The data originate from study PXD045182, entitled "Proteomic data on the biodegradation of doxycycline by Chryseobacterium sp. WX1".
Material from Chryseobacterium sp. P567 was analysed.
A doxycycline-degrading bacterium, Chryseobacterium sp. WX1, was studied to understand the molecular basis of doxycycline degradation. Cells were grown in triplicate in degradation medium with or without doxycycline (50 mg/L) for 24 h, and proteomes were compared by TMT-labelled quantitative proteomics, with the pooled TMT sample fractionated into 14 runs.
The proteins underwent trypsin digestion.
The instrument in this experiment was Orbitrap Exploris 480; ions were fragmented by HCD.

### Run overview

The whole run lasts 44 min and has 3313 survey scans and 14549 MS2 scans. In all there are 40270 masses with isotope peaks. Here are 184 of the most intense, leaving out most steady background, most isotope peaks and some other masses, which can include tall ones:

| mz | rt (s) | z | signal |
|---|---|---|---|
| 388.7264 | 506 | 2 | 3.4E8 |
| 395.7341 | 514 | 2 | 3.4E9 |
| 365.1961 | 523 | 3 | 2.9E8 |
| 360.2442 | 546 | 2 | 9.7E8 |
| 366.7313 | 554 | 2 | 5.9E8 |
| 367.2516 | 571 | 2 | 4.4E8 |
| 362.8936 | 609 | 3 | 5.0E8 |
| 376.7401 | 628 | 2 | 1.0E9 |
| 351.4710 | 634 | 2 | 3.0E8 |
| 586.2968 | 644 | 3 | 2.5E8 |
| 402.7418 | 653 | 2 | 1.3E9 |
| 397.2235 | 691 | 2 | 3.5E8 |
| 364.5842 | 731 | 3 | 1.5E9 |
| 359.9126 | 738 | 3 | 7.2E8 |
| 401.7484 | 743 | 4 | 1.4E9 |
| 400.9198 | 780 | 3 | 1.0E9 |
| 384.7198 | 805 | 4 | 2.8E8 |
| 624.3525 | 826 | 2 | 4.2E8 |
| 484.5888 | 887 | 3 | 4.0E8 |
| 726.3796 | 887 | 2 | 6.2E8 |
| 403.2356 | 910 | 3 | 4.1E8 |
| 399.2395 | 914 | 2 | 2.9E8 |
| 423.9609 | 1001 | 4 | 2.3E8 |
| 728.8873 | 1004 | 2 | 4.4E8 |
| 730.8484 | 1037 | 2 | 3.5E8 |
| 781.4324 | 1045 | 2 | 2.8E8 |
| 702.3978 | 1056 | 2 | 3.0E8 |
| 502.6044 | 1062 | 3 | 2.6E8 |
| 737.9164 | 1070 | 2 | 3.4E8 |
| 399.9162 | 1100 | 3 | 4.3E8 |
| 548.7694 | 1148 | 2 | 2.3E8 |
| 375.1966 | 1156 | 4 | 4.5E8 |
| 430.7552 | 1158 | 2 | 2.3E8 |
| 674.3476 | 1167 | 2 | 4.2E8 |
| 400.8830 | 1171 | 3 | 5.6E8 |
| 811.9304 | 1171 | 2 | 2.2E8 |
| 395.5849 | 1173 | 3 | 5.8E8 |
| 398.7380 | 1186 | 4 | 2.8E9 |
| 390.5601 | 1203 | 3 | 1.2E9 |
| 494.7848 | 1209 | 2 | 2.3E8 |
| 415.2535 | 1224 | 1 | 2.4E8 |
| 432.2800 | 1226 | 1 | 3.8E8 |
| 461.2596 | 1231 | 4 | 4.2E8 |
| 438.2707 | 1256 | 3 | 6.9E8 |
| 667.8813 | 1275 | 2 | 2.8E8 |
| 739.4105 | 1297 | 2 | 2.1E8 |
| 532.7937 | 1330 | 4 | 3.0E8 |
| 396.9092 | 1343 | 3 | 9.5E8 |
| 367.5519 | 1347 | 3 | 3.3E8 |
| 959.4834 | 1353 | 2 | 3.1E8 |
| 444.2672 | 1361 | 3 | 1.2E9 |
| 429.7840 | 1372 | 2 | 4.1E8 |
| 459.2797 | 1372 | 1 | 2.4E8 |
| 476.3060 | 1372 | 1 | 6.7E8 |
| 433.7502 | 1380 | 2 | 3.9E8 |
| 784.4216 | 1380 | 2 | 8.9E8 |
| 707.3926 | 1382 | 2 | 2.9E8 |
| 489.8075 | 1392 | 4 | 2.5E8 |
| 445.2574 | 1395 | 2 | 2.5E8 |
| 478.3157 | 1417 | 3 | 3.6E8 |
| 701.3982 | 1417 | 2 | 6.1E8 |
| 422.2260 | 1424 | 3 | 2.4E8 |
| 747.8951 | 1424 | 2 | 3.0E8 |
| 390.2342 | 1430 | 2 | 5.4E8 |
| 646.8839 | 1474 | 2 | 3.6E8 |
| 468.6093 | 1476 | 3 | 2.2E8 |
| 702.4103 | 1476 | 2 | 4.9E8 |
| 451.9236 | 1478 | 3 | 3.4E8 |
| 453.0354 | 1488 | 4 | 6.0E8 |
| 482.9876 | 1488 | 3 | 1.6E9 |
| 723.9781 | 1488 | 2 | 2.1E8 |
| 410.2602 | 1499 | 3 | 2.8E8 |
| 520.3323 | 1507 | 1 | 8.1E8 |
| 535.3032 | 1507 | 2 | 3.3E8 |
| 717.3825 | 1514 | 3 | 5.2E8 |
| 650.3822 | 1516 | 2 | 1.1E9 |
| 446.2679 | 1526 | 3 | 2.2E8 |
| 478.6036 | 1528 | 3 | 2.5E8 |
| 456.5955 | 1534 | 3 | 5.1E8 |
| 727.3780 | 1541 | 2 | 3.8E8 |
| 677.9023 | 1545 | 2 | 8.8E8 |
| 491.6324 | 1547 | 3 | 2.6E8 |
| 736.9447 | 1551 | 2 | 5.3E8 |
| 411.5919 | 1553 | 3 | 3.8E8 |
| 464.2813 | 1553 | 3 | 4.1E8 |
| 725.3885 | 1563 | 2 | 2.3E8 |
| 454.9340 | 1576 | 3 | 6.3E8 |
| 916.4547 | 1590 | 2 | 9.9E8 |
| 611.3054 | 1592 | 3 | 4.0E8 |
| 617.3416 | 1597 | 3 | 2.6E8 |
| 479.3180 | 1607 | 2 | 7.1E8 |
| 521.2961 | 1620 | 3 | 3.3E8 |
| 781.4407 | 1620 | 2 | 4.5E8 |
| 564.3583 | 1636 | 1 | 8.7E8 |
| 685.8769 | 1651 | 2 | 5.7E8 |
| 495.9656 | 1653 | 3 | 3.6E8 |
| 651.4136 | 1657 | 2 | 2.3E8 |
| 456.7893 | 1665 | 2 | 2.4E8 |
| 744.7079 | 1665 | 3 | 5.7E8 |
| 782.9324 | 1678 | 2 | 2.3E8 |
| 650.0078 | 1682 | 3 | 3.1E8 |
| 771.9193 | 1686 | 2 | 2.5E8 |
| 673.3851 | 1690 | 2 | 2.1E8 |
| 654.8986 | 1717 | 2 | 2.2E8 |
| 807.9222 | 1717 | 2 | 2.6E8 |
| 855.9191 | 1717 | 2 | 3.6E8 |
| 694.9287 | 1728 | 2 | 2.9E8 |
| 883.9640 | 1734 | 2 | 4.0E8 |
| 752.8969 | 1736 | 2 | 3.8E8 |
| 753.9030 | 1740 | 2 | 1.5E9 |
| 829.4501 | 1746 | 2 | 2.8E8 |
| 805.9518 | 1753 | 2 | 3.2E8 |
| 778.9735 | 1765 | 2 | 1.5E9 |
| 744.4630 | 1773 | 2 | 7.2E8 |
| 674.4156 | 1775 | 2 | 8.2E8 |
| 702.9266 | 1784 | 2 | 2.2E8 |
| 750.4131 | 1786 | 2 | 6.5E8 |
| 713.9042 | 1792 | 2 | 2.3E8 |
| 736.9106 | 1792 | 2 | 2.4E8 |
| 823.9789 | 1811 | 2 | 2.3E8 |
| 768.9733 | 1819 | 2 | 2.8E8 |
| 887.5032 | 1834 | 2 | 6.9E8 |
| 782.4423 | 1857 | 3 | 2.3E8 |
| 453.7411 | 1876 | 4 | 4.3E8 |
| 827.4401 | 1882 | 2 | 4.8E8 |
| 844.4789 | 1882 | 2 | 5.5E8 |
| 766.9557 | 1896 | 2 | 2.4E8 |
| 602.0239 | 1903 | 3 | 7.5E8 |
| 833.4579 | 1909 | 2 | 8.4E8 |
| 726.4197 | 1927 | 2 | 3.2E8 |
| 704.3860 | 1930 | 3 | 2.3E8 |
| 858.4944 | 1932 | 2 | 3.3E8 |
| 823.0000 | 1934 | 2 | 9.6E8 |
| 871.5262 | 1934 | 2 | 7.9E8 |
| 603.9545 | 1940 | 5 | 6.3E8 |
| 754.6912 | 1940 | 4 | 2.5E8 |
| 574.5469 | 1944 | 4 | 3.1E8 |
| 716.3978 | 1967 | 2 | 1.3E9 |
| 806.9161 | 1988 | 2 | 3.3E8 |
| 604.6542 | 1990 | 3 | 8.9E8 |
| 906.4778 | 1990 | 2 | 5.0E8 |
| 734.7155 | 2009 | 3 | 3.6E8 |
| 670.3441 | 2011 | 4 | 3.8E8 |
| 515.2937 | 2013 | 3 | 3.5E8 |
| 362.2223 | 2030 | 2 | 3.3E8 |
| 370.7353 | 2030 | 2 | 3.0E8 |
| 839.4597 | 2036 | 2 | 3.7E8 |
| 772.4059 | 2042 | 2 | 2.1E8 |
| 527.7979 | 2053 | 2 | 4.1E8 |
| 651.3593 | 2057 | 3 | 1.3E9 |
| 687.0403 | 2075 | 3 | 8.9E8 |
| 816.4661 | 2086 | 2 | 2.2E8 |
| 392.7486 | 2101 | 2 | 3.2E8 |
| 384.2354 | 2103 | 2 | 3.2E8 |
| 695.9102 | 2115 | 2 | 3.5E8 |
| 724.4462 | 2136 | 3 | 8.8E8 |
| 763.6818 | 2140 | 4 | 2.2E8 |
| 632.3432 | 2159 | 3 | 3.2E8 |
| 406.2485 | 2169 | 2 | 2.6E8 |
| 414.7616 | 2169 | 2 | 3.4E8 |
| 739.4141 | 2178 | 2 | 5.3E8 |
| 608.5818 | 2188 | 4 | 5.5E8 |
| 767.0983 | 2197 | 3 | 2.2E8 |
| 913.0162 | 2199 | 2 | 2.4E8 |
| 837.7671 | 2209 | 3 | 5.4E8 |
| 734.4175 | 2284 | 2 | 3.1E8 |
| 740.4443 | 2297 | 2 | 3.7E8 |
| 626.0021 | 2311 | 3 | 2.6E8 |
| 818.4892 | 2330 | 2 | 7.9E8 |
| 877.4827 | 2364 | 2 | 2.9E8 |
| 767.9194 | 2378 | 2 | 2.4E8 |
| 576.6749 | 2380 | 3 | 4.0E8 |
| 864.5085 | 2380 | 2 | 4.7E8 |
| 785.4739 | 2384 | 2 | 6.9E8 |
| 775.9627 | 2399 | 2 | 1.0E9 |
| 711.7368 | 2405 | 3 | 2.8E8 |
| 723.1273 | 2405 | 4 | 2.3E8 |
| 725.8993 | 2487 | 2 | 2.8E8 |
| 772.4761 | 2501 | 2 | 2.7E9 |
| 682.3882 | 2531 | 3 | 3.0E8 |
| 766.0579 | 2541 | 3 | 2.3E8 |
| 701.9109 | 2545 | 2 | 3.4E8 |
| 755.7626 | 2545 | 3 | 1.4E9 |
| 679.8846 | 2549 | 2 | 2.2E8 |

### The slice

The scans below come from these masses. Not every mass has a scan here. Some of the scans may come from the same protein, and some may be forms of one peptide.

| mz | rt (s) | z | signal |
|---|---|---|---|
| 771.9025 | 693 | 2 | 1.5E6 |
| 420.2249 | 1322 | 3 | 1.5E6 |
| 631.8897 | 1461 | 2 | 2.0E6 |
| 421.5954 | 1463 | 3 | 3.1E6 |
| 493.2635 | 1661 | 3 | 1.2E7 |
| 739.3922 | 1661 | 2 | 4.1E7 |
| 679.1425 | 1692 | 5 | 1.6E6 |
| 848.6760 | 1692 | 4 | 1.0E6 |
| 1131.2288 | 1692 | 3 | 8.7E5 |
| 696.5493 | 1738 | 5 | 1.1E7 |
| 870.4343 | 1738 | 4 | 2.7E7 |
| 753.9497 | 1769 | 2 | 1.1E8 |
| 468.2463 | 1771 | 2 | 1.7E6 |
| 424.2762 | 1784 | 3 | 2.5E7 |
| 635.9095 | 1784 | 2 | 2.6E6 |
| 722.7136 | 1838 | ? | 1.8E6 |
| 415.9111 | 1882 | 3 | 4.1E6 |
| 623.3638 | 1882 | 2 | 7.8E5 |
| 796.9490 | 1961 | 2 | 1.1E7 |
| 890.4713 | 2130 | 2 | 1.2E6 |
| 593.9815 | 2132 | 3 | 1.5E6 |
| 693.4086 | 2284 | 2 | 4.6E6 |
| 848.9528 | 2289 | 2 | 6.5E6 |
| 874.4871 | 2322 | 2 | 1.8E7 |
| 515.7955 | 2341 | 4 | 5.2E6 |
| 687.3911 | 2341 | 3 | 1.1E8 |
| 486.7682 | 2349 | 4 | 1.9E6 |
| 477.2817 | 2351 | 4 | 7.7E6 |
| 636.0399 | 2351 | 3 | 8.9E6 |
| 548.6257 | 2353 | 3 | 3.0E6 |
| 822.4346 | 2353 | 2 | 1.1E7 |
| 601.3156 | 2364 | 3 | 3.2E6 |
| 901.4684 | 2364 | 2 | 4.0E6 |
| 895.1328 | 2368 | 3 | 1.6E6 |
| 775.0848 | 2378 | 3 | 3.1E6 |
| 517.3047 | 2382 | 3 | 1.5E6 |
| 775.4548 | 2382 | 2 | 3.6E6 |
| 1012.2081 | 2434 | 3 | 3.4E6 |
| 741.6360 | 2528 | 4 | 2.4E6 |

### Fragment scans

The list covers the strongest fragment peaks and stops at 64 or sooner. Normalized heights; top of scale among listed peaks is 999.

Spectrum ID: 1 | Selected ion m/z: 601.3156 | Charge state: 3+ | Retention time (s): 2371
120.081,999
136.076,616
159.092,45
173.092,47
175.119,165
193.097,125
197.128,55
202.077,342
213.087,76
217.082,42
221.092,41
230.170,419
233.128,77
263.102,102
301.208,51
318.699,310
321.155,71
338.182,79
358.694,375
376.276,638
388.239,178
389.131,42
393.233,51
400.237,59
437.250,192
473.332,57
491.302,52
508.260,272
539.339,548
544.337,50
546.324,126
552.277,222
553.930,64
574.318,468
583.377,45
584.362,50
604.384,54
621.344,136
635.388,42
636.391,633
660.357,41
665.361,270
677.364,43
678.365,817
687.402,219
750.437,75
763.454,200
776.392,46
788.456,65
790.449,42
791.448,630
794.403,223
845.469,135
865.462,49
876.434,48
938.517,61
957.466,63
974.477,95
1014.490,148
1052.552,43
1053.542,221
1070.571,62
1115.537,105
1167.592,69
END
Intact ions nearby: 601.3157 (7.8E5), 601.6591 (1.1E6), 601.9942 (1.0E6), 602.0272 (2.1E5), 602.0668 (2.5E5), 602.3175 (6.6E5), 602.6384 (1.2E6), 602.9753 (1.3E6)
ID: [TMT6plex]-ASWLTGYEIDVYR
P(correct): 99%
Ion assignments: immonium Y (136.076), b3 (574.318), tag ion (230.170), y5 (665.361), y6 (794.403), y4 (552.277), b4 (687.402), y3 (437.250), b2 (388.239), y1 (175.119), y8 (1014.490), b6 (845.469), a3 (546.324), y9 (1115.537), y2 (338.182), y2-NH3 (321.155), b5 (788.456), y7 (957.466), b1 (301.208), y6-H2O (776.392), immonium W (159.092)

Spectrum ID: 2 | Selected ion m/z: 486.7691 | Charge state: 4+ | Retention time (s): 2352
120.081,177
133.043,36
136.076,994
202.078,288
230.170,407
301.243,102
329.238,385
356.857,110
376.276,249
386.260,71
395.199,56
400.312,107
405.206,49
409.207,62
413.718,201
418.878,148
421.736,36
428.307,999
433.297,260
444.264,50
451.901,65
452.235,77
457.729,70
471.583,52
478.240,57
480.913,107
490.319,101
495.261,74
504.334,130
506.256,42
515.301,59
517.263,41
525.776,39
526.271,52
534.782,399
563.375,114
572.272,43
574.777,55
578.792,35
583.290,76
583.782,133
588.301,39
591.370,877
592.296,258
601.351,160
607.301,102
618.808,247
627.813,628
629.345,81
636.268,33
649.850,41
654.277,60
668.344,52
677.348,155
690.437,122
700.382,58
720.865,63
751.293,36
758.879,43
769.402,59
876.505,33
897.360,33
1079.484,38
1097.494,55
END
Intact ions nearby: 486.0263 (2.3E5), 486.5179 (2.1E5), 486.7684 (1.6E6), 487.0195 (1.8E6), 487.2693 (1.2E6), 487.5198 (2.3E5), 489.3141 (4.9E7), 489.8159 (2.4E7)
ID: not identified

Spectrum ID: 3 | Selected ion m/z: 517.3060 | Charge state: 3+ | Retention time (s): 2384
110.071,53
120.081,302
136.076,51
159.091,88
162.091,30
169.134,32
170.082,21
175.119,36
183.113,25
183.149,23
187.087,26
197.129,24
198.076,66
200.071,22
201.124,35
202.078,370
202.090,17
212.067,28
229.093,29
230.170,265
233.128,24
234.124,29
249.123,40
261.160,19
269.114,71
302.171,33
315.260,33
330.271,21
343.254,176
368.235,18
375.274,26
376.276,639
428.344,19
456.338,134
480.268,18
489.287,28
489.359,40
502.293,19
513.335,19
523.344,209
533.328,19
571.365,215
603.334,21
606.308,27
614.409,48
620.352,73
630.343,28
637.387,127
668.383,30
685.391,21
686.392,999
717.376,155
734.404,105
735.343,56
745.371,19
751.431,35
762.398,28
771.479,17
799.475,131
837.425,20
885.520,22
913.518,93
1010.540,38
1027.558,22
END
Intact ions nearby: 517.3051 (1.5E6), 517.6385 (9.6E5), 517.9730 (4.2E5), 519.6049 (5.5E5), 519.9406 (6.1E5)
ID: [TMT6plex]-LLDDLNNFK[TMT6plex]
P(correct): 99%
Ion assignments: b4 (686.392), y1 (376.276), immonium F (120.081), tag ion (230.170), b3 (571.365), y2 (523.344), b1 (343.254), b2 (456.338), b5 (799.475), y3 (637.387), y4-NH3 (734.404), b6 (913.518), b7-NH3 (1010.540), y4 (751.431), a1 (315.260), b4-H2O (668.383), internal NN (229.093), a6 (885.520), b7 (1027.558), a2 (428.344), a5 (771.479)

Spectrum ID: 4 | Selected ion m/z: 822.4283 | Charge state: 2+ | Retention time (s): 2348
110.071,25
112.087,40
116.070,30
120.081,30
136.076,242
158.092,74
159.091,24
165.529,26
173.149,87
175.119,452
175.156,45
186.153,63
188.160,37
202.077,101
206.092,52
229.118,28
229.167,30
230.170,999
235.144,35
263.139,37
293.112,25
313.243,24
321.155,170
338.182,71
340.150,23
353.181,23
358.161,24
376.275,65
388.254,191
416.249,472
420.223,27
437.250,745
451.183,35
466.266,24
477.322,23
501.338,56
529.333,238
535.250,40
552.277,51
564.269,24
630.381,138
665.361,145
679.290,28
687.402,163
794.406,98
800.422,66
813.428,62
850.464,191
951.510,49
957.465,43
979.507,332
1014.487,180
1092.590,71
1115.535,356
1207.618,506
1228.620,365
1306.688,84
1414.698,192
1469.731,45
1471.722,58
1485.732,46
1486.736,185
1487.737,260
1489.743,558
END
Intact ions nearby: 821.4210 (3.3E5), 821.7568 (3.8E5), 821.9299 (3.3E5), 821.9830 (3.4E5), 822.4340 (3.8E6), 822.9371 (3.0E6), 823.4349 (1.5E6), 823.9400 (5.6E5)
Relative to scan 1, the neutral mass is about 158.08 Da lighter. Shared peaks include scan 1's y2, y3, y4, y5, y6, y7, y8 and y9. Moved by the same mass: that scan's b5 to 630.381 (b3 here), b6 to 687.402 (b4 here).
ID: [TMT6plex]-WLTGYEIDVYR
P(correct): 90%
Ion assignments: tag ion (230.170), y3 (437.250), b8 (1207.618), b1 (416.249), y1 (175.119), y10 (1228.620), y9 (1115.535), b6 (979.507), immonium Y (136.076), b2 (529.333), a1 (388.254), b5 (850.464), y8 (1014.487), y2-NH3 (321.155), b4 (687.402), y5 (665.361), b3 (630.381), y6 (794.406), b9 (1306.688), y1-NH3 (158.092), y2 (338.182), b7 (1092.590), parent-H2O++ (813.428), a2 (501.338), y4 (552.277), a6 (951.510), y7 (957.465), y4-NH3 (535.250), immonium R-NH3 (112.087), internal VY (263.139), internal VY-CO (235.144), internal TGYE (451.183), internal ID (229.118), y3-NH3 (420.223), internal YE (293.112), internal EID (358.161), immonium W (159.091), internal EID-H2O (340.150)

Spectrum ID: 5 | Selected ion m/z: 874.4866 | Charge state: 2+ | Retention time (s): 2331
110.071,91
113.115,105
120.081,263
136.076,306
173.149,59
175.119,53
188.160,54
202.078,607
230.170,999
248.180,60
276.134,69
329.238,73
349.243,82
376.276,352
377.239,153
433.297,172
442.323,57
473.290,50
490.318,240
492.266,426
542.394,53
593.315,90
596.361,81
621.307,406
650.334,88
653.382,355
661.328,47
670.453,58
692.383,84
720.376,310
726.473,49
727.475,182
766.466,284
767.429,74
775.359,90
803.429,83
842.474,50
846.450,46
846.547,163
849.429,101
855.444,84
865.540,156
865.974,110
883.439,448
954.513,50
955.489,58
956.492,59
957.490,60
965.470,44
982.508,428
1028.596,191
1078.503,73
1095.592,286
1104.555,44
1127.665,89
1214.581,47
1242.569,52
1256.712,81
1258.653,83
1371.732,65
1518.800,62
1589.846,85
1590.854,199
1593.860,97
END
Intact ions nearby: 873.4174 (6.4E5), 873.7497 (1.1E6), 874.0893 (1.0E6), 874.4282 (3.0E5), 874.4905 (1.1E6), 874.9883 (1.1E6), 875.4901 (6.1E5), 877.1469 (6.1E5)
ID: [TMT6plex]-FDEVYVIYNK[TMT6plex]
P(correct): 99%
Ion assignments: tag ion (230.170), b5 (883.439), b6 (982.508), b2 (492.266), b3 (621.307), y3 (653.382), y1 (376.276), b4 (720.376), immonium Y (136.076), b7 (1095.592), y4 (766.466), immonium F (120.081), y2 (490.318), y6 (1028.596), y5 (865.540), b1 (377.239), parent-NH3++ (865.974), a3 (593.315), y7 (1127.665), a4 (692.383), a5 (855.444), b8 (1258.653), a1 (349.243), y8 (1256.712), y9 (1371.732), a6 (954.513), y2-NH3 (473.290)

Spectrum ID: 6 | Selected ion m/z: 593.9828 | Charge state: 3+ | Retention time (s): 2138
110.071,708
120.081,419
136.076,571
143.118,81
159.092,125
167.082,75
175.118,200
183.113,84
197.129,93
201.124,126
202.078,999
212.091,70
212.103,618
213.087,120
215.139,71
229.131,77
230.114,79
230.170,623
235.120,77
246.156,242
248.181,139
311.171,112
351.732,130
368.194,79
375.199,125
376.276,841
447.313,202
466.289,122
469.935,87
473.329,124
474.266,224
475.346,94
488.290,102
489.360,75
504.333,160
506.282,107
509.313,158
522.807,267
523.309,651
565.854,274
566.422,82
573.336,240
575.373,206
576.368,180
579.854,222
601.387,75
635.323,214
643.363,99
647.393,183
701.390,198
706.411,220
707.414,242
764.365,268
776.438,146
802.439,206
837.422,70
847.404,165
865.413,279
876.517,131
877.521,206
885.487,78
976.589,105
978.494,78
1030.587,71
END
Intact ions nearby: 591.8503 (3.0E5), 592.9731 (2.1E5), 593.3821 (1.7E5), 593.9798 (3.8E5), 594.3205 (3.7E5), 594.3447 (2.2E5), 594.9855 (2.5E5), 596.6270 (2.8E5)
ID: [TMT6plex]-FEQ[Deamidated]ETLTQVVEAR
P(correct): 99%
Ion assignments: tag ion (230.170), immonium F (120.081), b5 (865.413), b4 (764.365), y2 (246.156), y5 (573.336), y4 (474.266), b3 (635.323), y7 (802.439), y1 (175.118), y6 (701.390), b5-H2O (847.404), y3 (375.199), b2 (506.282), b6 (978.494), y2-NH3 (229.131), a5 (837.422)

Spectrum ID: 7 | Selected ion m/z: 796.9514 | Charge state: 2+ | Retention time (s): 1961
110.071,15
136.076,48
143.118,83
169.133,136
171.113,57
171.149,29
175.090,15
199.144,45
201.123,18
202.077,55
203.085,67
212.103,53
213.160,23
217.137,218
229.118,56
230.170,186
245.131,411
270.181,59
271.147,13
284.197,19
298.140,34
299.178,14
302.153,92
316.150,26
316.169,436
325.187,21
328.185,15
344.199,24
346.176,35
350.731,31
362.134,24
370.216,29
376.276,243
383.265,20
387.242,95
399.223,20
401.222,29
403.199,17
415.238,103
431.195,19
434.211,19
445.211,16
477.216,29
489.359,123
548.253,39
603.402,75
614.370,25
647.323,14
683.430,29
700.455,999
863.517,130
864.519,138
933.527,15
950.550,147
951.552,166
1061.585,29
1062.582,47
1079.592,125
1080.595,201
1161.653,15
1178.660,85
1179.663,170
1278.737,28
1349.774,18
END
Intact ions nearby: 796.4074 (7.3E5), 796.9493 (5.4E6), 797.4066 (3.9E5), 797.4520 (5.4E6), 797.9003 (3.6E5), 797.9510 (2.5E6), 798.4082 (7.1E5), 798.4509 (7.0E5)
ID: LMAVVESYPNLK[TMT6plex]
P(correct): 99%
Ion assignments: y4 (700.455), b3 (316.169), b2 (245.131), y1 (376.276), a2 (217.137), tag ion (230.170), y6 iso1 (951.552), y6 (950.550), y5 iso1 (864.519), y5 (863.517), y7 (1079.592), y2 (489.359), b4 (415.238), a4 (387.242), internal MAV (302.153), y8 (1178.660), internal AV-CO (143.118), y3 (603.402), internal MA (203.085), internal AVV (270.181), internal AV (171.113), internal VE (229.118), internal PN (212.103), immonium Y (136.076), internal VV (199.144), internal VES-H2O (298.140), y7-H2O (1061.585), internal MAVV (401.222), y4-NH3 (683.430), internal VV-CO (171.149), internal VES (316.150), internal PNL (325.187), internal AVVE (399.223), internal VE-CO (201.123), internal MA-CO (175.090), y6-NH3 (933.527), internal VVE (328.185)

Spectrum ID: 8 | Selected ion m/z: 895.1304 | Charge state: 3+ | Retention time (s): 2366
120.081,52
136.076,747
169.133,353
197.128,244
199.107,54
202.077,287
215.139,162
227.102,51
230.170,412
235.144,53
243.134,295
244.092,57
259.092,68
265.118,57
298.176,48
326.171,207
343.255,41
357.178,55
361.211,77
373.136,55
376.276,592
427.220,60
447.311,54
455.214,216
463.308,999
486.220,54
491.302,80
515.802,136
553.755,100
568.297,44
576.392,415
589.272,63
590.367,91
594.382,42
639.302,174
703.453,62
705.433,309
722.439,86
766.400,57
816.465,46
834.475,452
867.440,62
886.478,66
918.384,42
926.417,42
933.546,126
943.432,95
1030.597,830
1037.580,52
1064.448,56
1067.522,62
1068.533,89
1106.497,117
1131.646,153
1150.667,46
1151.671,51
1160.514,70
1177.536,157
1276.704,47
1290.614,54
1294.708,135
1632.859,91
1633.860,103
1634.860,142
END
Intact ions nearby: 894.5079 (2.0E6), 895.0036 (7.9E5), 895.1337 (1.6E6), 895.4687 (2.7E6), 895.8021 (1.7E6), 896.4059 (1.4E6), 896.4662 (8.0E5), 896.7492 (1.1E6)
ID: IEINEETNYALVYTPVEEISK[TMT6plex]
P(correct): 90%
Ion assignments: y2 (463.308), y7 (1030.597), immonium Y (136.076), y1 (376.276), y5 (834.475), y3 (576.392), tag ion (230.170), internal PV-CO (169.133), y4 (705.433), b2 (243.134), internal PV (197.128), internal PVEE (455.214), internal PVE (326.171), a2 (215.139), b10 (1177.536), y8 (1131.646), y7++ (515.802), y9 (1294.708), y6 (933.546), b9 (1106.497), b8 (943.432), b10-NH3 (1160.514), internal EE (259.092), internal TPVE (427.220), internal YT (265.118), internal NE (244.092), internal EIN (357.178), internal NEE (373.136), b11 (1290.614), internal TP (199.107), internal EINE (486.220), internal TPV (298.176), y9-H2O (1276.704), y5-H2O (816.465), internal PVEEI (568.297), b8-NH3 (926.417)

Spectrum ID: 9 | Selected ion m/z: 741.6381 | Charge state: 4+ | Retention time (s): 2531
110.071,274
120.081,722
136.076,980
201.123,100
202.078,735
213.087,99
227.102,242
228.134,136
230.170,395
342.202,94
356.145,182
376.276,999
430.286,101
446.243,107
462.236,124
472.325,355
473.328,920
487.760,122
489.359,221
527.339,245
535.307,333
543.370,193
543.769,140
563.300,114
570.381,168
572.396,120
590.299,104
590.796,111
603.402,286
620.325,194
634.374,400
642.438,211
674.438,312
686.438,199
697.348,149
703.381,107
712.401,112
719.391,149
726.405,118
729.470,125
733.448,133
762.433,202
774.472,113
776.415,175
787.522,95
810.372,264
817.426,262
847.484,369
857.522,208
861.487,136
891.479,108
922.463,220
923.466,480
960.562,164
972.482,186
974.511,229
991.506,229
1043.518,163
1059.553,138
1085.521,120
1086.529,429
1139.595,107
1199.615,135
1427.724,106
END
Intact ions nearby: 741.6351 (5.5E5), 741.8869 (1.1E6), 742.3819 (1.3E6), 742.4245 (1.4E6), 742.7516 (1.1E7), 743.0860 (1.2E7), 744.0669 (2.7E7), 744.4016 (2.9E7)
ID: [TMT6plex]-SAFVQETFYVGDNNLDM[Oxidation]LANIK[TMT6plex]
P(correct): 90%
Ion assignments: y1 (376.276), immonium Y (136.076), immonium F (120.081), b4 (634.374), tag ion (230.170), b3 (535.307), y4 (674.438), y3 (603.402), b7-H2O (974.511), y2 (489.359), b5 (762.433), b6 (891.479), b8 (1139.595), internal AFVQ (446.243), y5 (787.522)
Apparently also in the isolation window: [TMT6plex]-FADGVGTNPEELLAAAHAGC[Carbamidomethyl]FTMK[TMT6plex], 4+, precursor 742.13. Ions: b3 (563.300), b4 (620.325), b5 (719.391), b6 (776.415), y6 (972.482), b8 (991.506), y7 (1043.518)

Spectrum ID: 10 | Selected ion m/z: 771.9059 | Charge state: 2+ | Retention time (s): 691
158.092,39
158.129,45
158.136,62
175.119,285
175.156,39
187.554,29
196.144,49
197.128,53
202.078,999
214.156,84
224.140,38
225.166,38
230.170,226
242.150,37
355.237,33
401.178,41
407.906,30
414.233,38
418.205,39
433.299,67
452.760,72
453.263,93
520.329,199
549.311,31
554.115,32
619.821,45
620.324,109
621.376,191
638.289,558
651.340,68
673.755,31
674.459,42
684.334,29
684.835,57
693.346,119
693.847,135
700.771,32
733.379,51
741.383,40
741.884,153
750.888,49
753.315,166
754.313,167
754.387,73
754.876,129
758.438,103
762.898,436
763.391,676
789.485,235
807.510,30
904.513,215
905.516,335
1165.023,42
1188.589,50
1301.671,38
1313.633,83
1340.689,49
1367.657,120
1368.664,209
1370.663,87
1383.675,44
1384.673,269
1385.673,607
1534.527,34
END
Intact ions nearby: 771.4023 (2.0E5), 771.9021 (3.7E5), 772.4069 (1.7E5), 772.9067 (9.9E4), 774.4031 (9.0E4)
ID: [TMT6plex]-SK[TMT6plex]DDGYNER isolated at M+1
P(correct): 99%
Ion assignments: y5 (638.289), b4 iso1 (905.516), y1 (175.119), b3 (789.485), tag ion (230.170), b4 (904.513), y6 iso1 (754.313), y6 (753.315), b7++ iso1 (620.324), b4++ iso1 (453.263), b4++ (452.760), b7++ (619.821), b2 (674.459), y3-NH3 (401.178), y3 (418.205), y1-NH3 (158.092)

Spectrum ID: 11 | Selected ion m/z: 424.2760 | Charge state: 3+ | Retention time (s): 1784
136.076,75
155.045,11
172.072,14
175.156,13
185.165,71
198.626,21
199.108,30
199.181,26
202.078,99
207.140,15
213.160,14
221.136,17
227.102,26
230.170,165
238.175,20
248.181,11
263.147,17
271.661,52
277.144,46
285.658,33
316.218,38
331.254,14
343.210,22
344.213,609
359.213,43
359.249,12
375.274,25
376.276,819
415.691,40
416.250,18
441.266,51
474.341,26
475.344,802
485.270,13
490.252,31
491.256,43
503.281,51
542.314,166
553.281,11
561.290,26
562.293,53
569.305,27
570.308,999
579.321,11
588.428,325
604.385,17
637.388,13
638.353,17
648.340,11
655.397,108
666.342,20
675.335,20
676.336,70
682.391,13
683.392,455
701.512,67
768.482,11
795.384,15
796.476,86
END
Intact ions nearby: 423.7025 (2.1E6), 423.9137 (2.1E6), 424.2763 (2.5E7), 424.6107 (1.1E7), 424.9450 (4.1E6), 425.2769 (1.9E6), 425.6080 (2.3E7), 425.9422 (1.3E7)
ID: [TMT6plex]-NPEILVK[TMT6plex]
P(correct): 99%
Ion assignments: b3 (570.308), y1 (376.276), y2 (475.344), b1 (344.213), b4 (683.392), y3 (588.428), a3 (542.314), tag ion (230.170), a4 (655.397), b5 (796.476), internal LV-CO (185.165), y4 (701.512), b2 (441.266), a1 (316.218), internal PE-CO (199.108), internal PE (227.102), y2++ (238.175), internal LV (213.160), y1-NH3 (359.249), a5 (768.482), b3-NH3 (553.281)

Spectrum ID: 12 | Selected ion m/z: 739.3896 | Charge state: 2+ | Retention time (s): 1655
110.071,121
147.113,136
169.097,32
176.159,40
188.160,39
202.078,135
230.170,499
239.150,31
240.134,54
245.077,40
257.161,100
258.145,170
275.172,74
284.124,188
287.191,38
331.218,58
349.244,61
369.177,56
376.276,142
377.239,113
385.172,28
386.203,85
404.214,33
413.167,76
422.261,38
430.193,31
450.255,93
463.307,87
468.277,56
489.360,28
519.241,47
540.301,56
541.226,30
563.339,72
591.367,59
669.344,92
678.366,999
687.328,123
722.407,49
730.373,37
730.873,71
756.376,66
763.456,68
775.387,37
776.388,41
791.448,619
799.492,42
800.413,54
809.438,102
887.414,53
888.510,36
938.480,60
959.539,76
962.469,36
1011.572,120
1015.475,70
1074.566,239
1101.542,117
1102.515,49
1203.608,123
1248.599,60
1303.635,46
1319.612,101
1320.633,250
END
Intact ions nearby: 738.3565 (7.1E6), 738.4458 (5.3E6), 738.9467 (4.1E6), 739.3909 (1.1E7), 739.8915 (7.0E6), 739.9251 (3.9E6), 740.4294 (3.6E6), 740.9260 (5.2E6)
ID: [TMT6plex]-FYESMQSK[TMT6plex]
P(correct): 99%
Ion assignments: tag ion (230.170), y1 (376.276), y7 (1101.542), b1 (377.239), y5 (809.438), b3 (669.344), y2 (463.307), parent-NH3++ (730.873), b6 (1015.475), b4 (756.376), a1 (349.244), y6 (938.480), y3 (591.367), b2 (540.301), b5 (887.414), b7 (1102.515), y4 (722.407)

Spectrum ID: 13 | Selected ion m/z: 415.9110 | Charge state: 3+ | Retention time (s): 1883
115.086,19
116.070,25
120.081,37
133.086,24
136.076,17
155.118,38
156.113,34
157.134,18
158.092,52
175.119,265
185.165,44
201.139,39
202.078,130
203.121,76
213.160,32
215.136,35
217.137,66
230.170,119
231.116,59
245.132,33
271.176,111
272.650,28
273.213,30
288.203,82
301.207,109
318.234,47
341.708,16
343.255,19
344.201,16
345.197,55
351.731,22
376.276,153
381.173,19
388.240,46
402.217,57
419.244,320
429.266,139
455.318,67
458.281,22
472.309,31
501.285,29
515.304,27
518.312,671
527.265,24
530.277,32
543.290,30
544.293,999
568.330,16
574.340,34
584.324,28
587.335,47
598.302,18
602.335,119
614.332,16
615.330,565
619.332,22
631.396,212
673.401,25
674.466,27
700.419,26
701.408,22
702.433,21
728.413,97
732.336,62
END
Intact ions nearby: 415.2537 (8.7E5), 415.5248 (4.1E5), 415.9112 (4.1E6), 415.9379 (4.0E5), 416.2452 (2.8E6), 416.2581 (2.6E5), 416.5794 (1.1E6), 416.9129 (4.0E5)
ID: [TMT6plex]-AQDAIVMLR
P(correct): 99%
Ion assignments: b3 (544.293), y4 (518.312), b4 (615.330), y3 (419.244), y1 (175.119), y5 (631.396), b2 (429.266), tag ion (230.170), y2-NH3 (271.176), b1 (301.207), b5 (728.413), y2 (288.203), internal VM-CO (203.121), internal ML-CO (217.137), internal VM (231.116), y3-NH3 (402.217), y1-NH3 (158.092), a4 (587.335), internal IV-CO (185.165), internal ML (245.132), internal IV (213.160), a1 (273.213), y4-NH3 (501.285), a5 (700.419), b3-NH3 (527.265), y6 (702.433), b4-NH3 (598.302), internal IVM (344.201)

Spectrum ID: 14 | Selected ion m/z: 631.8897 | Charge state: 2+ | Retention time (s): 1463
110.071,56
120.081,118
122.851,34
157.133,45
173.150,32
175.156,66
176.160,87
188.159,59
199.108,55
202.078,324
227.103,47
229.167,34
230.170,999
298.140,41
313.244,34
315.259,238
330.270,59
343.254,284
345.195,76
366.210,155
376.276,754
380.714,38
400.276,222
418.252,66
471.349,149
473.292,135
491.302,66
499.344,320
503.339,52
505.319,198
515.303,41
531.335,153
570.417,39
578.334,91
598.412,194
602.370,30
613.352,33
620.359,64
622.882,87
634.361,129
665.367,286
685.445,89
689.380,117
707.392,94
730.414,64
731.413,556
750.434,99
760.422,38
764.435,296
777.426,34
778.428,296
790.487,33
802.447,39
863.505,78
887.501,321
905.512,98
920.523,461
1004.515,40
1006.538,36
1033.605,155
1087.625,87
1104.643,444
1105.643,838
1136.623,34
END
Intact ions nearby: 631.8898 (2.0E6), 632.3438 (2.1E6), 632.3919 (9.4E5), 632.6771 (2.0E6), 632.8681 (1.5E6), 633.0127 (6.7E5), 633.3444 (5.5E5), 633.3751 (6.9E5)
ID: [TMT6plex]-IGVVSSN[Deamidated]K[TMT6plex]
P(correct): 99%
Ion assignments: tag ion (230.170), y1 (376.276), y7 (920.523), b7 (887.501), b3 (499.344), y5 (764.435), y4 (665.367), b1 (343.254), a1 (315.259), b2 (400.276), b4 (598.412), a3 (471.349), y2-H2O (473.292), y3 (578.334), b5 (685.445), parent-H2O++ (622.882), y6 (863.505), y2 (491.302), a4 (570.417)

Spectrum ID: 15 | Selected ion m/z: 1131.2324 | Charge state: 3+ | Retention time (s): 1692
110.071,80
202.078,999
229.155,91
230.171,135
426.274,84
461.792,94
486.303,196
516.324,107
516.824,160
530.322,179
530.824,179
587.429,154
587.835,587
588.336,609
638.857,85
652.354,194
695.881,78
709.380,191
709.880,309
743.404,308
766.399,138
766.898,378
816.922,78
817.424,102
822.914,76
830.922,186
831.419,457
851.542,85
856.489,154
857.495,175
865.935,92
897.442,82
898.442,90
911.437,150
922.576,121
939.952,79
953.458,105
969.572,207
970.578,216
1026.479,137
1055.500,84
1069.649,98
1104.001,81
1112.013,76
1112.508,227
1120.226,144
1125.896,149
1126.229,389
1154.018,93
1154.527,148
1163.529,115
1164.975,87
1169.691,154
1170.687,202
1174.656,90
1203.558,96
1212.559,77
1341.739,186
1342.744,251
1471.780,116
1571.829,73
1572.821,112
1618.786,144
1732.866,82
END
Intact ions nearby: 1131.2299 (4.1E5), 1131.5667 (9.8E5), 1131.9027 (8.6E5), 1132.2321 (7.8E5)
ID: [TMT6plex]-K[TMT6plex]YTAHDENNEC[Carbamidomethyl]TEGDTVLIQETRPL
P(correct): 99%
Ion assignments: b6++ iso1 (588.336), b6++ (587.835), b8++ iso1 (709.880), y6 (743.404), y12 iso1 (1342.744), y8 iso1 (970.578), y8 (969.572), y10 iso1 (1170.687), y4 (486.303), b7++ (652.354), b8++ (709.380), b10++ (830.922), y12 (1341.739), b5++ iso1 (530.824), b5++ (530.322), y7 (856.489), y10 (1169.691), b1 (587.429), b16-NH3++ iso1 (1154.527), b9++ (766.399), tag ion (230.171), b4 (922.576), y14 iso1 (1572.821), b17-NH3++ (1203.558), b4++ (461.792), b16-NH3++ (1154.018), y2 (229.155), b6 (1174.656), b3 (851.542), b3++ (426.274), immonium H (110.071), b15++ (1112.013), y14 (1571.829)

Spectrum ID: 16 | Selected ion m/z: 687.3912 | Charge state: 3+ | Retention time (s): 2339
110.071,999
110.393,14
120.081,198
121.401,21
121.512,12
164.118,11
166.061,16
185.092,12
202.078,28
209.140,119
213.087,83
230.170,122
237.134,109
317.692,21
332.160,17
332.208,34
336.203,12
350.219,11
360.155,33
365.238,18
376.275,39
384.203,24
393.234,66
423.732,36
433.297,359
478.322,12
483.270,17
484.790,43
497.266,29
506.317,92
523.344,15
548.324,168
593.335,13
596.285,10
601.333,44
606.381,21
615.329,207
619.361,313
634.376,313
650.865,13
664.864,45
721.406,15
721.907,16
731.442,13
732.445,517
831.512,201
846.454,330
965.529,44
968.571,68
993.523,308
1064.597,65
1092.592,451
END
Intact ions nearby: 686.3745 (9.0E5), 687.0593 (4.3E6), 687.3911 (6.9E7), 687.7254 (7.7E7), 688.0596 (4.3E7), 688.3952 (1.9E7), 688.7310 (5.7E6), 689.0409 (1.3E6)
ID: [TMT6plex]-YIQPDFVHVLADGK[TMT6plex]
P(correct): 99%
Ion assignments: immonium H (110.071), y5 (732.445), b7 (1092.592), y2 (433.297), b5 (846.454), b3 (634.376), y4 (619.361), b6 (993.523), b8++ (615.329), y6 (831.512), immonium F (120.081), y3 (548.324), tag ion (230.170), internal VH-CO (209.140), internal VH (237.134), b2 (506.317), internal PD (213.087), y7 (968.571), b1 (393.234), a7 (1064.597), b9++ (664.864), a6 (965.529), y7++ (484.790), y1 (376.275), internal PDF (360.155), internal FVH (384.203), a3 (606.381), a1 (365.238), internal FVHV (483.270), b10++ iso1 (721.907), b10++ (721.406), a2 (478.322), internal VHV (336.203), internal PD-CO (185.092), internal HVL (350.219), internal PDFVH (596.285)

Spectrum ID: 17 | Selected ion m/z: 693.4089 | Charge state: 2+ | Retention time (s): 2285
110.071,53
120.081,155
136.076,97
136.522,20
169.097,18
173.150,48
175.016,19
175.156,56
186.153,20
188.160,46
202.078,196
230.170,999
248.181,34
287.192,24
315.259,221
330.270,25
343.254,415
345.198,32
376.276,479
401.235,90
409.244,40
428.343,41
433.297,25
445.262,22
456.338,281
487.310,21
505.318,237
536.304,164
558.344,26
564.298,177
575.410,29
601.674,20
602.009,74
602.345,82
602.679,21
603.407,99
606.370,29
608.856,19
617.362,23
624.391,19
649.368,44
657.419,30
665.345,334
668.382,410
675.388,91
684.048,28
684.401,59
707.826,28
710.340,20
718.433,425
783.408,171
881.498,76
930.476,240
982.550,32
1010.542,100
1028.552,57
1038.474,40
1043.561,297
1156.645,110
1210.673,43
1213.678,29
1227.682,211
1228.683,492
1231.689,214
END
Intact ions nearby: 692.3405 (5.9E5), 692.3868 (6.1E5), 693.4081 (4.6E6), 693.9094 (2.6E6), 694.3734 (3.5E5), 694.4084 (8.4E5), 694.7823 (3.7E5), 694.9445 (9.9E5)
ID: [TMT6plex]-LLFDYEK[TMT6plex]
P(correct): 99%
Ion assignments: tag ion (230.170), y1 (376.276), b4 (718.433), b1 (343.254), y3 (668.382), y6 (1043.561), b2 (456.338), y5 (930.476), y2 (505.318), a1 (315.259), y4 (783.408), immonium F (120.081), b6 (1010.542), b3 (603.407), immonium Y (136.076), b5 (881.498), parent-H2O++ (684.401), a2 (428.343), a6 (982.550), a3 (575.410), y2-H2O (487.310)

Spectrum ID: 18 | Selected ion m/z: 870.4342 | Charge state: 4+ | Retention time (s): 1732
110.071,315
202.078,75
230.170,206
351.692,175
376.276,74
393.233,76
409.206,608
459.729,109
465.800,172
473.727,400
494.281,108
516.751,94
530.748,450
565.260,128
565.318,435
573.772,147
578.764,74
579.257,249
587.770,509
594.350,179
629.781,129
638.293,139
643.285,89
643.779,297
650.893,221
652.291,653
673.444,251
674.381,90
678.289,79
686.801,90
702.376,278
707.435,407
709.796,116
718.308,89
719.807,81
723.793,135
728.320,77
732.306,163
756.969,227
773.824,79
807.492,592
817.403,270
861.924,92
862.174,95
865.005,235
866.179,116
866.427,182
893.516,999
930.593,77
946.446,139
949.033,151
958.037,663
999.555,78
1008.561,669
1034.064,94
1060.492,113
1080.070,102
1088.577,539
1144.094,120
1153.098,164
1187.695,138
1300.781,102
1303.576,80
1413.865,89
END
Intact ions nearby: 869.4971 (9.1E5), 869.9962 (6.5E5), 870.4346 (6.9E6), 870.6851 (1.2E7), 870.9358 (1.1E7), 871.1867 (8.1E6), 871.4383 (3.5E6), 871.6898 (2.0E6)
ID: [TMT6plex]-YTAHDENNEC[Carbamidomethyl]TEGDTVLIQETRPLSK[TMT6plex]
P(correct): 99%
Ion assignments: y14++ (893.516), y16++ (1008.561), y15++ (958.037), b9++ (652.291), b5++ (409.206), y12++ (807.492), y17++ (1088.577), b8++ (587.770), b7++ (530.748), b3 (565.318), y10++ (707.435), b6++ (473.727), immonium H (110.071), b9-NH3++ (643.779), b4 (702.376), b5 (817.403), y4 (673.444), b8-NH3++ (579.257), y13++ (865.005), y11++ (756.969), y9++ (650.893), tag ion (230.170), parent-NH3++++ iso1 (866.427), y8++ (594.350), b4++ (351.692), y6++ (465.800), y18++ (1153.098), b10++ (732.306), y15-H2O++ (949.033), b6 (946.446), y8 (1187.695), b10-NH3++ (723.793), y18-H2O++ (1144.094), parent-NH3++++ (866.179), b7 (1060.492), b2 (494.281), y17-NH3++ (1080.070), y9 (1300.781), a4 (674.381), b9-H2O++ (643.285), y10 (1413.865), b9 (1303.576), b11-H2O++ (773.824), y16-H2O++ (999.555), y6 (930.593), b1 (393.233), y1 (376.276), b8-H2O++ (578.764)

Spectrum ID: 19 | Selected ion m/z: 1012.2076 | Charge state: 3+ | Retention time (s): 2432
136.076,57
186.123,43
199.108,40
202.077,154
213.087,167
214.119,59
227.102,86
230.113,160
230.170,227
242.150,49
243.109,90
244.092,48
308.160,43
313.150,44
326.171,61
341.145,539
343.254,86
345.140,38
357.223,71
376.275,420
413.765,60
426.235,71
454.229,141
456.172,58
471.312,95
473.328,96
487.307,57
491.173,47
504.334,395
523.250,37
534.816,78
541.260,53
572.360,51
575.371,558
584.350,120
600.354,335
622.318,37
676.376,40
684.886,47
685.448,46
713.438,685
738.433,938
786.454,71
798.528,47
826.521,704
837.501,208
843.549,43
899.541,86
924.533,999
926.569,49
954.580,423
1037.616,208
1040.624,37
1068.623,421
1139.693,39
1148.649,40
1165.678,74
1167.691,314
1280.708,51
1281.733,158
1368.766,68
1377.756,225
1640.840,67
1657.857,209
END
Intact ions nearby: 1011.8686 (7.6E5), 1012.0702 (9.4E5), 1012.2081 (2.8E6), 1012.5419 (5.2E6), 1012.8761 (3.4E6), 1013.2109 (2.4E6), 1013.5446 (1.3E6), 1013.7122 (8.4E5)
ID: [TMT6plex]-LQELIQNVNSSSDPDQISVYAQK[TMT6plex]
P(correct): 99%
Ion assignments: y6 (924.533), y4 (738.433), b5 (826.521), b4 (713.438), y3 (575.371), internal PDQ (341.145), b6 (954.580), b7 (1068.623), y1 (376.275), y2 (504.334), b3 (600.354), b8 (1167.691), tag ion (230.170), y10 (1377.756), b13 (1657.857), y5 (837.501), y7 (1037.616), internal DP (213.087), b9 (1281.733), internal PDQI (454.229), b2 (471.312), internal QN (243.109), b1 (343.254), y8 (1165.678), b10 (1368.766), b13-NH3 (1640.840), internal NV (214.119), internal DPDQ (456.172), y2-NH3 (487.307), immonium Y (136.076), internal PDQIS (541.260), y9 (1280.708), a3 (572.360), internal IQ (242.150), internal DQ (244.092), a5 (798.528), a4 (685.448), internal NV-CO (186.123), y8-NH3 (1148.649), a8 (1139.693), a7 (1040.624)

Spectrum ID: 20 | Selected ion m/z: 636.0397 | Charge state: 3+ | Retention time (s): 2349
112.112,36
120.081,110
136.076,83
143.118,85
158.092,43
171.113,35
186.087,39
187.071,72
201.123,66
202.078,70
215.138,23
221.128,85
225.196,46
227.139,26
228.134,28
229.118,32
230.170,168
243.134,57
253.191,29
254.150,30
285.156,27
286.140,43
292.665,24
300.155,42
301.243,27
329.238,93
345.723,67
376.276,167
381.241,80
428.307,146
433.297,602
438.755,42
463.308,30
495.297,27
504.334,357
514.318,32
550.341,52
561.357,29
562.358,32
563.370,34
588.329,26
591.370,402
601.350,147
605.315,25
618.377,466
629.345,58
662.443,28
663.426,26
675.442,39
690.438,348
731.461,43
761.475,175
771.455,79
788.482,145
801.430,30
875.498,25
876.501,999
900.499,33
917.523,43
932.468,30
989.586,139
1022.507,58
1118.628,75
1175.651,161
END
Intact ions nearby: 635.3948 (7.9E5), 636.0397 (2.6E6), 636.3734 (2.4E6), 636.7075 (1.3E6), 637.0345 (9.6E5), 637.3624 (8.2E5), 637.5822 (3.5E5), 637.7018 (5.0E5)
ID: [TMT6plex]-VVYVADLEGLNAGK[TMT6plex]
P(correct): 99%
Ion assignments: b6 (876.501), y2 (433.297), y4 (618.377), b3 (591.370), y3 (504.334), b4 (690.438), b5 (761.475), tag ion (230.170), y1 (376.276), b9 (1175.651), y4-NH3 (601.350), b2 (428.307), y6 (788.482), b7 (989.586), b1 (329.238), internal VA-CO (143.118), immonium Y (136.076), y6-NH3 (771.455), b8 (1118.628), internal AD (187.071), internal DL-CO (201.123), internal LE (243.134), y5 (731.461), internal NA-CO (158.092), internal VAD (286.140), y7 (917.523), internal ADL (300.155), internal NA (186.087), internal VA (171.113), a3 (563.370), y7-NH3 (900.499), internal DL (229.118), a4 (662.443), internal LN (228.134), a1 (301.243), internal GLN (285.156), internal LE-CO (215.138)

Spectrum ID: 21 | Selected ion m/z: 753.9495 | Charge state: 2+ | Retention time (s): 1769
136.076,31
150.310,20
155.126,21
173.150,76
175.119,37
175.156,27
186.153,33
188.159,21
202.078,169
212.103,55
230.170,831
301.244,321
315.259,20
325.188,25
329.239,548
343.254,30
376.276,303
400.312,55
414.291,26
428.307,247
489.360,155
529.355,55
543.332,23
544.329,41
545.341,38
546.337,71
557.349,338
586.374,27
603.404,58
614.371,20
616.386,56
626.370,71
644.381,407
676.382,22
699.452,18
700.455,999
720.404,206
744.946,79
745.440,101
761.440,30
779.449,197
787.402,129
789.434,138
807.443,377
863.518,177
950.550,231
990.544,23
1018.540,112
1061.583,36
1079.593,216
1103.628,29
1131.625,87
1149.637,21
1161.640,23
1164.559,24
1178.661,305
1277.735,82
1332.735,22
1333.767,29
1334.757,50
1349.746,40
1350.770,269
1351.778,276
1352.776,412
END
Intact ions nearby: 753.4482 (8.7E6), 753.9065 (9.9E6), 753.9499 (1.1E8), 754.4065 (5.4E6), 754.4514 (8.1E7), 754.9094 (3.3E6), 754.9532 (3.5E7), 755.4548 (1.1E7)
Relative to scan 7, this peptide measures about 86.00 Da lighter. The peaks in common include scan 7's y1, y2, y3, y4, y5, y6, y7 and y8. Moved by the same mass: scan 7's b4 to 329.239 (b1 here).
ID: [TMT6plex]-VVESYPNLK[TMT6plex]
P(correct): 99%
Ion assignments: y4 (700.455), tag ion (230.170), b1 (329.239), b4 (644.381), b5 (807.443), b3 (557.349), a1 (301.244), y8 (1178.661), y1 (376.276), b2 (428.307), y6 (950.550), y7 (1079.593), a5 (779.449), y5 (863.518), y2 (489.360), b5-H2O (789.434), b7 (1018.540), parent-NH3++ (745.440), b8 (1131.625), parent-H2O++ (744.946), b4-H2O (626.370), y3 (603.404), a4 (616.386), a3 (529.355), a2 (400.312), internal PN (212.103), y7-H2O (1061.583), immonium Y (136.076), a8 (1103.628), y3-NH3 (586.374), internal PNL (325.188), y8-NH3 (1161.640), a7 (990.544)

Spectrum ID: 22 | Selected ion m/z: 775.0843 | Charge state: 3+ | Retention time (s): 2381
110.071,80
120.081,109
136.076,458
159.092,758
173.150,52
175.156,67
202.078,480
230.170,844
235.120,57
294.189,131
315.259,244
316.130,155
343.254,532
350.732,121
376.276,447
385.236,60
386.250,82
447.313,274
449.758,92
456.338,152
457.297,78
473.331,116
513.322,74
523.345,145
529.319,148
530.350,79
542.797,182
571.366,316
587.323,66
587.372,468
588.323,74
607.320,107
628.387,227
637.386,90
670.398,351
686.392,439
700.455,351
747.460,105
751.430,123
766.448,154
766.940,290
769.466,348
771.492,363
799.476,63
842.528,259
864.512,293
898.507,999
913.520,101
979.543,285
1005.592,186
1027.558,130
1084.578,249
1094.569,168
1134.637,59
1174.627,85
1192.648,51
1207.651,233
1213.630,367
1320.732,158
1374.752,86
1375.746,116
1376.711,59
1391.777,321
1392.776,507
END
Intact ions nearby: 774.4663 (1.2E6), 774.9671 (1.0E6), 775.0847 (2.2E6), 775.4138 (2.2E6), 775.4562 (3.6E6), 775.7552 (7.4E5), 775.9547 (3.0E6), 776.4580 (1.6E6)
Compared with scan 3, the neutral mass is about 773.33 Da heavier. Recurring here: that scan's y1, y2, y3 and y4.
ID: [TMT6plex]-MQ[Deamidated]DELRLLDDLNNFK[TMT6plex]
P(correct): 80%
Lower-ranked matches: [TMT6plex]-MQDELRLLDDLNNFK[TMT6plex] isolated at M+1 [10%]
Either deamidation, or the instrument picked a heavier isotope.
Ion assignments, assuming the first: tag ion (230.170), y1 (376.276), y5 (864.512), y6 (979.543), y8 (1207.651), y7 (1094.569), y9 (1320.732), y2 (523.345), y4 (751.430), immonium F (120.081), y3 (637.386)

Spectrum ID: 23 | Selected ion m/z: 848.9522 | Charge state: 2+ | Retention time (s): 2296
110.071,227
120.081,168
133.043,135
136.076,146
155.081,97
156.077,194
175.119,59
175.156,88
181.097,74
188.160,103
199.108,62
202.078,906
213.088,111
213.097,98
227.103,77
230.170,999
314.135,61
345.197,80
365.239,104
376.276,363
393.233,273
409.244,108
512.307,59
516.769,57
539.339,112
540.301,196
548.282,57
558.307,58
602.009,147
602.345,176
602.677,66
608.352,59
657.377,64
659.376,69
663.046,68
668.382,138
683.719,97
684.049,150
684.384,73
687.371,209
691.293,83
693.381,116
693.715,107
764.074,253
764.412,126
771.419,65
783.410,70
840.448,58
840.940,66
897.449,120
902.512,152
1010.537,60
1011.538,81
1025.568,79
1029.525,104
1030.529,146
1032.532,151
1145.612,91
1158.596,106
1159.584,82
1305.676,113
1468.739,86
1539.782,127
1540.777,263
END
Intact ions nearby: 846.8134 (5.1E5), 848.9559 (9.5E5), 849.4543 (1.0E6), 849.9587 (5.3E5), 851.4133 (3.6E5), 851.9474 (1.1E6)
ID: [TMT6plex]-YFFINDEYK[TMT6plex]
P(correct): 99%
Ion assignments: tag ion (230.170), y1 (376.276), b1 (393.233), b3 (687.371), b2 (540.301), immonium F (120.081), immonium Y (136.076), y3 (668.382), y5 (897.449), y2 (539.339), b6 (1029.525), a1 (365.239), y4 (783.410), a3 (659.376), y6 (1010.537), a2 (512.307)

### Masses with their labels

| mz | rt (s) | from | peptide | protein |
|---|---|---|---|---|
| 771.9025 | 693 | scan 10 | [TMT6plex]-SK[TMT6plex]DDGYNER isolated at M+1 | Transcriptional regulator (A0A411DTI5) |
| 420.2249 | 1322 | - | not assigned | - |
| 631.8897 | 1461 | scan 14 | [TMT6plex]-IGVVSSN[Deamidated]K[TMT6plex] | rpsQ |
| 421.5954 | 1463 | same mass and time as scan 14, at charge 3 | [TMT6plex]-IGVVSSN[Deamidated]K[TMT6plex] | rpsQ |
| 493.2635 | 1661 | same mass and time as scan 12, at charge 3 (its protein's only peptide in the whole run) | [TMT6plex]-FYESMQSK[TMT6plex] | Polyprenyl synthetase family protein (A0AAD0YVN1) (rests on one peptide) |
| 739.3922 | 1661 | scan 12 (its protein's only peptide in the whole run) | [TMT6plex]-FYESMQSK[TMT6plex] | Polyprenyl synthetase family protein (A0AAD0YVN1) (rests on one peptide) |
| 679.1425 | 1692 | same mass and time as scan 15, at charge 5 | [TMT6plex]-K[TMT6plex]YTAHDENNEC[Carbamidomethyl]TEGDTVLIQETRPL | rpsQ |
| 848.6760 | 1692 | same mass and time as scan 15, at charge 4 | [TMT6plex]-K[TMT6plex]YTAHDENNEC[Carbamidomethyl]TEGDTVLIQETRPL | rpsQ |
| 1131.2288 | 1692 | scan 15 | [TMT6plex]-K[TMT6plex]YTAHDENNEC[Carbamidomethyl]TEGDTVLIQETRPL | rpsQ |
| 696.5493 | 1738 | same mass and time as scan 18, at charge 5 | [TMT6plex]-YTAHDENNEC[Carbamidomethyl]TEGDTVLIQETRPLSK[TMT6plex] | rpsQ |
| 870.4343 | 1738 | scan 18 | [TMT6plex]-YTAHDENNEC[Carbamidomethyl]TEGDTVLIQETRPLSK[TMT6plex] | rpsQ |
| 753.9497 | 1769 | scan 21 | [TMT6plex]-VVESYPNLK[TMT6plex] | LemA family protein (A0A411DPE2) |
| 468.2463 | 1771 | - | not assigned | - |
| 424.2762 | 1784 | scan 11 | [TMT6plex]-NPEILVK[TMT6plex] | nusA |
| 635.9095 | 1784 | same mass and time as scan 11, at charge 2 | [TMT6plex]-NPEILVK[TMT6plex] | nusA |
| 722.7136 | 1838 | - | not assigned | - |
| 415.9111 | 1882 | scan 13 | [TMT6plex]-AQDAIVMLR | atpG |
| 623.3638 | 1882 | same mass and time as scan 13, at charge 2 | [TMT6plex]-AQDAIVMLR | atpG |
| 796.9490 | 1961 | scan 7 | LMAVVESYPNLK[TMT6plex] | LemA family protein (A0A411DPE2) |
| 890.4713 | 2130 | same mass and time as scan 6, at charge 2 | [TMT6plex]-FEQ[Deamidated]ETLTQVVEAR | LemA family protein (A0A411DPE2) |
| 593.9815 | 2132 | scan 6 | [TMT6plex]-FEQ[Deamidated]ETLTQVVEAR | LemA family protein (A0A411DPE2) |
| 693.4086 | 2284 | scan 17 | [TMT6plex]-LLFDYEK[TMT6plex] | Transcriptional regulator (A0A411DTI5) |
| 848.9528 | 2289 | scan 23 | [TMT6plex]-YFFINDEYK[TMT6plex] | Transcriptional regulator (A0A411DTI5) |
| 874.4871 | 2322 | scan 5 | [TMT6plex]-FDEVYVIYNK[TMT6plex] | atpG |
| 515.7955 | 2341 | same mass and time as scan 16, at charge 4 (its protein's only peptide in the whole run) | [TMT6plex]-YIQPDFVHVLADGK[TMT6plex] | sufC (rests on one peptide) |
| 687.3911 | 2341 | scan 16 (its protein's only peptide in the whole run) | [TMT6plex]-YIQPDFVHVLADGK[TMT6plex] | sufC (rests on one peptide) |
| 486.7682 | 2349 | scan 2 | not assigned | - |
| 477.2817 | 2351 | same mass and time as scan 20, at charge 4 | [TMT6plex]-VVYVADLEGLNAGK[TMT6plex] | rplJ |
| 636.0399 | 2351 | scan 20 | [TMT6plex]-VVYVADLEGLNAGK[TMT6plex] | rplJ |
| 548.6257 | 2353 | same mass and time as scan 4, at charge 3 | [TMT6plex]-WLTGYEIDVYR | nusA |
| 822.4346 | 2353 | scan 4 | [TMT6plex]-WLTGYEIDVYR | nusA |
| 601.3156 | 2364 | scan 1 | [TMT6plex]-ASWLTGYEIDVYR | nusA |
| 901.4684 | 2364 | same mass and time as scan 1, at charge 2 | [TMT6plex]-ASWLTGYEIDVYR | nusA |
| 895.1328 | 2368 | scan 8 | IEINEETNYALVYTPVEEISK[TMT6plex] | nusA |
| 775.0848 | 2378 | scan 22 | [TMT6plex]-MQ[Deamidated]DELRLLDDLNNFK[TMT6plex] (uncertain) | Transcriptional regulator (A0A411DTI5) |
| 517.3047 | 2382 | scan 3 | [TMT6plex]-LLDDLNNFK[TMT6plex] | Transcriptional regulator (A0A411DTI5) |
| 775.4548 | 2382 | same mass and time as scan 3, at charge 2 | [TMT6plex]-LLDDLNNFK[TMT6plex] | Transcriptional regulator (A0A411DTI5) |
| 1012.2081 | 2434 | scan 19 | [TMT6plex]-LQELIQNVNSSSDPDQISVYAQK[TMT6plex] | atpG |
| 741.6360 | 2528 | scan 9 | [TMT6plex]-SAFVQETFYVGDNNLDM[Oxidation]LANIK[TMT6plex] | rplJ |

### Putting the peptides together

- Scans 1, 4, 8 and 11: 4 peptides of Transcription termination/antitermination protein NusA (nusA, A0A411DR73, Chryseobacterium indologenes). These scans cover residues 282-288, 299-319 and 331-343 of its 411 residues.
- Scans 3, 10, 17, 22 and 23: 5 peptides of Transcriptional regulator (EU348_22135, A0A411DTI5, Chryseobacterium indologenes). These scans cover residues 36-42, 86-94, 105-119 and 121-129 of its 151 residues.
- Scans 5, 13 and 19: 3 peptides of ATP synthase gamma chain (atpG, A0A411DIA2, Chryseobacterium indologenes). These scans cover residues 35-43, 49-71 and 163-172 of its 287 residues.
- Scans 6, 7 and 21: 3 peptides of LemA family protein (EU348_13980, A0A411DPE2, Chryseobacterium indologenes). These scans cover residues 72-84 and 119-130 of its 201 residues.
- Scans 9 and 20: 2 peptides of Large ribosomal subunit protein uL10 (rplJ, A0A411DI83, Chryseobacterium indologenes). These scans cover residues 22-35 and 110-131 of its 195 residues.
- Scans 14, 15 and 18: 3 peptides of Small ribosomal subunit protein uS17 (rpsQ, A0A1Z3W7D3, Chryseobacterium indologenes). These scans cover residues 10-17 and 44-70 of its 84 residues.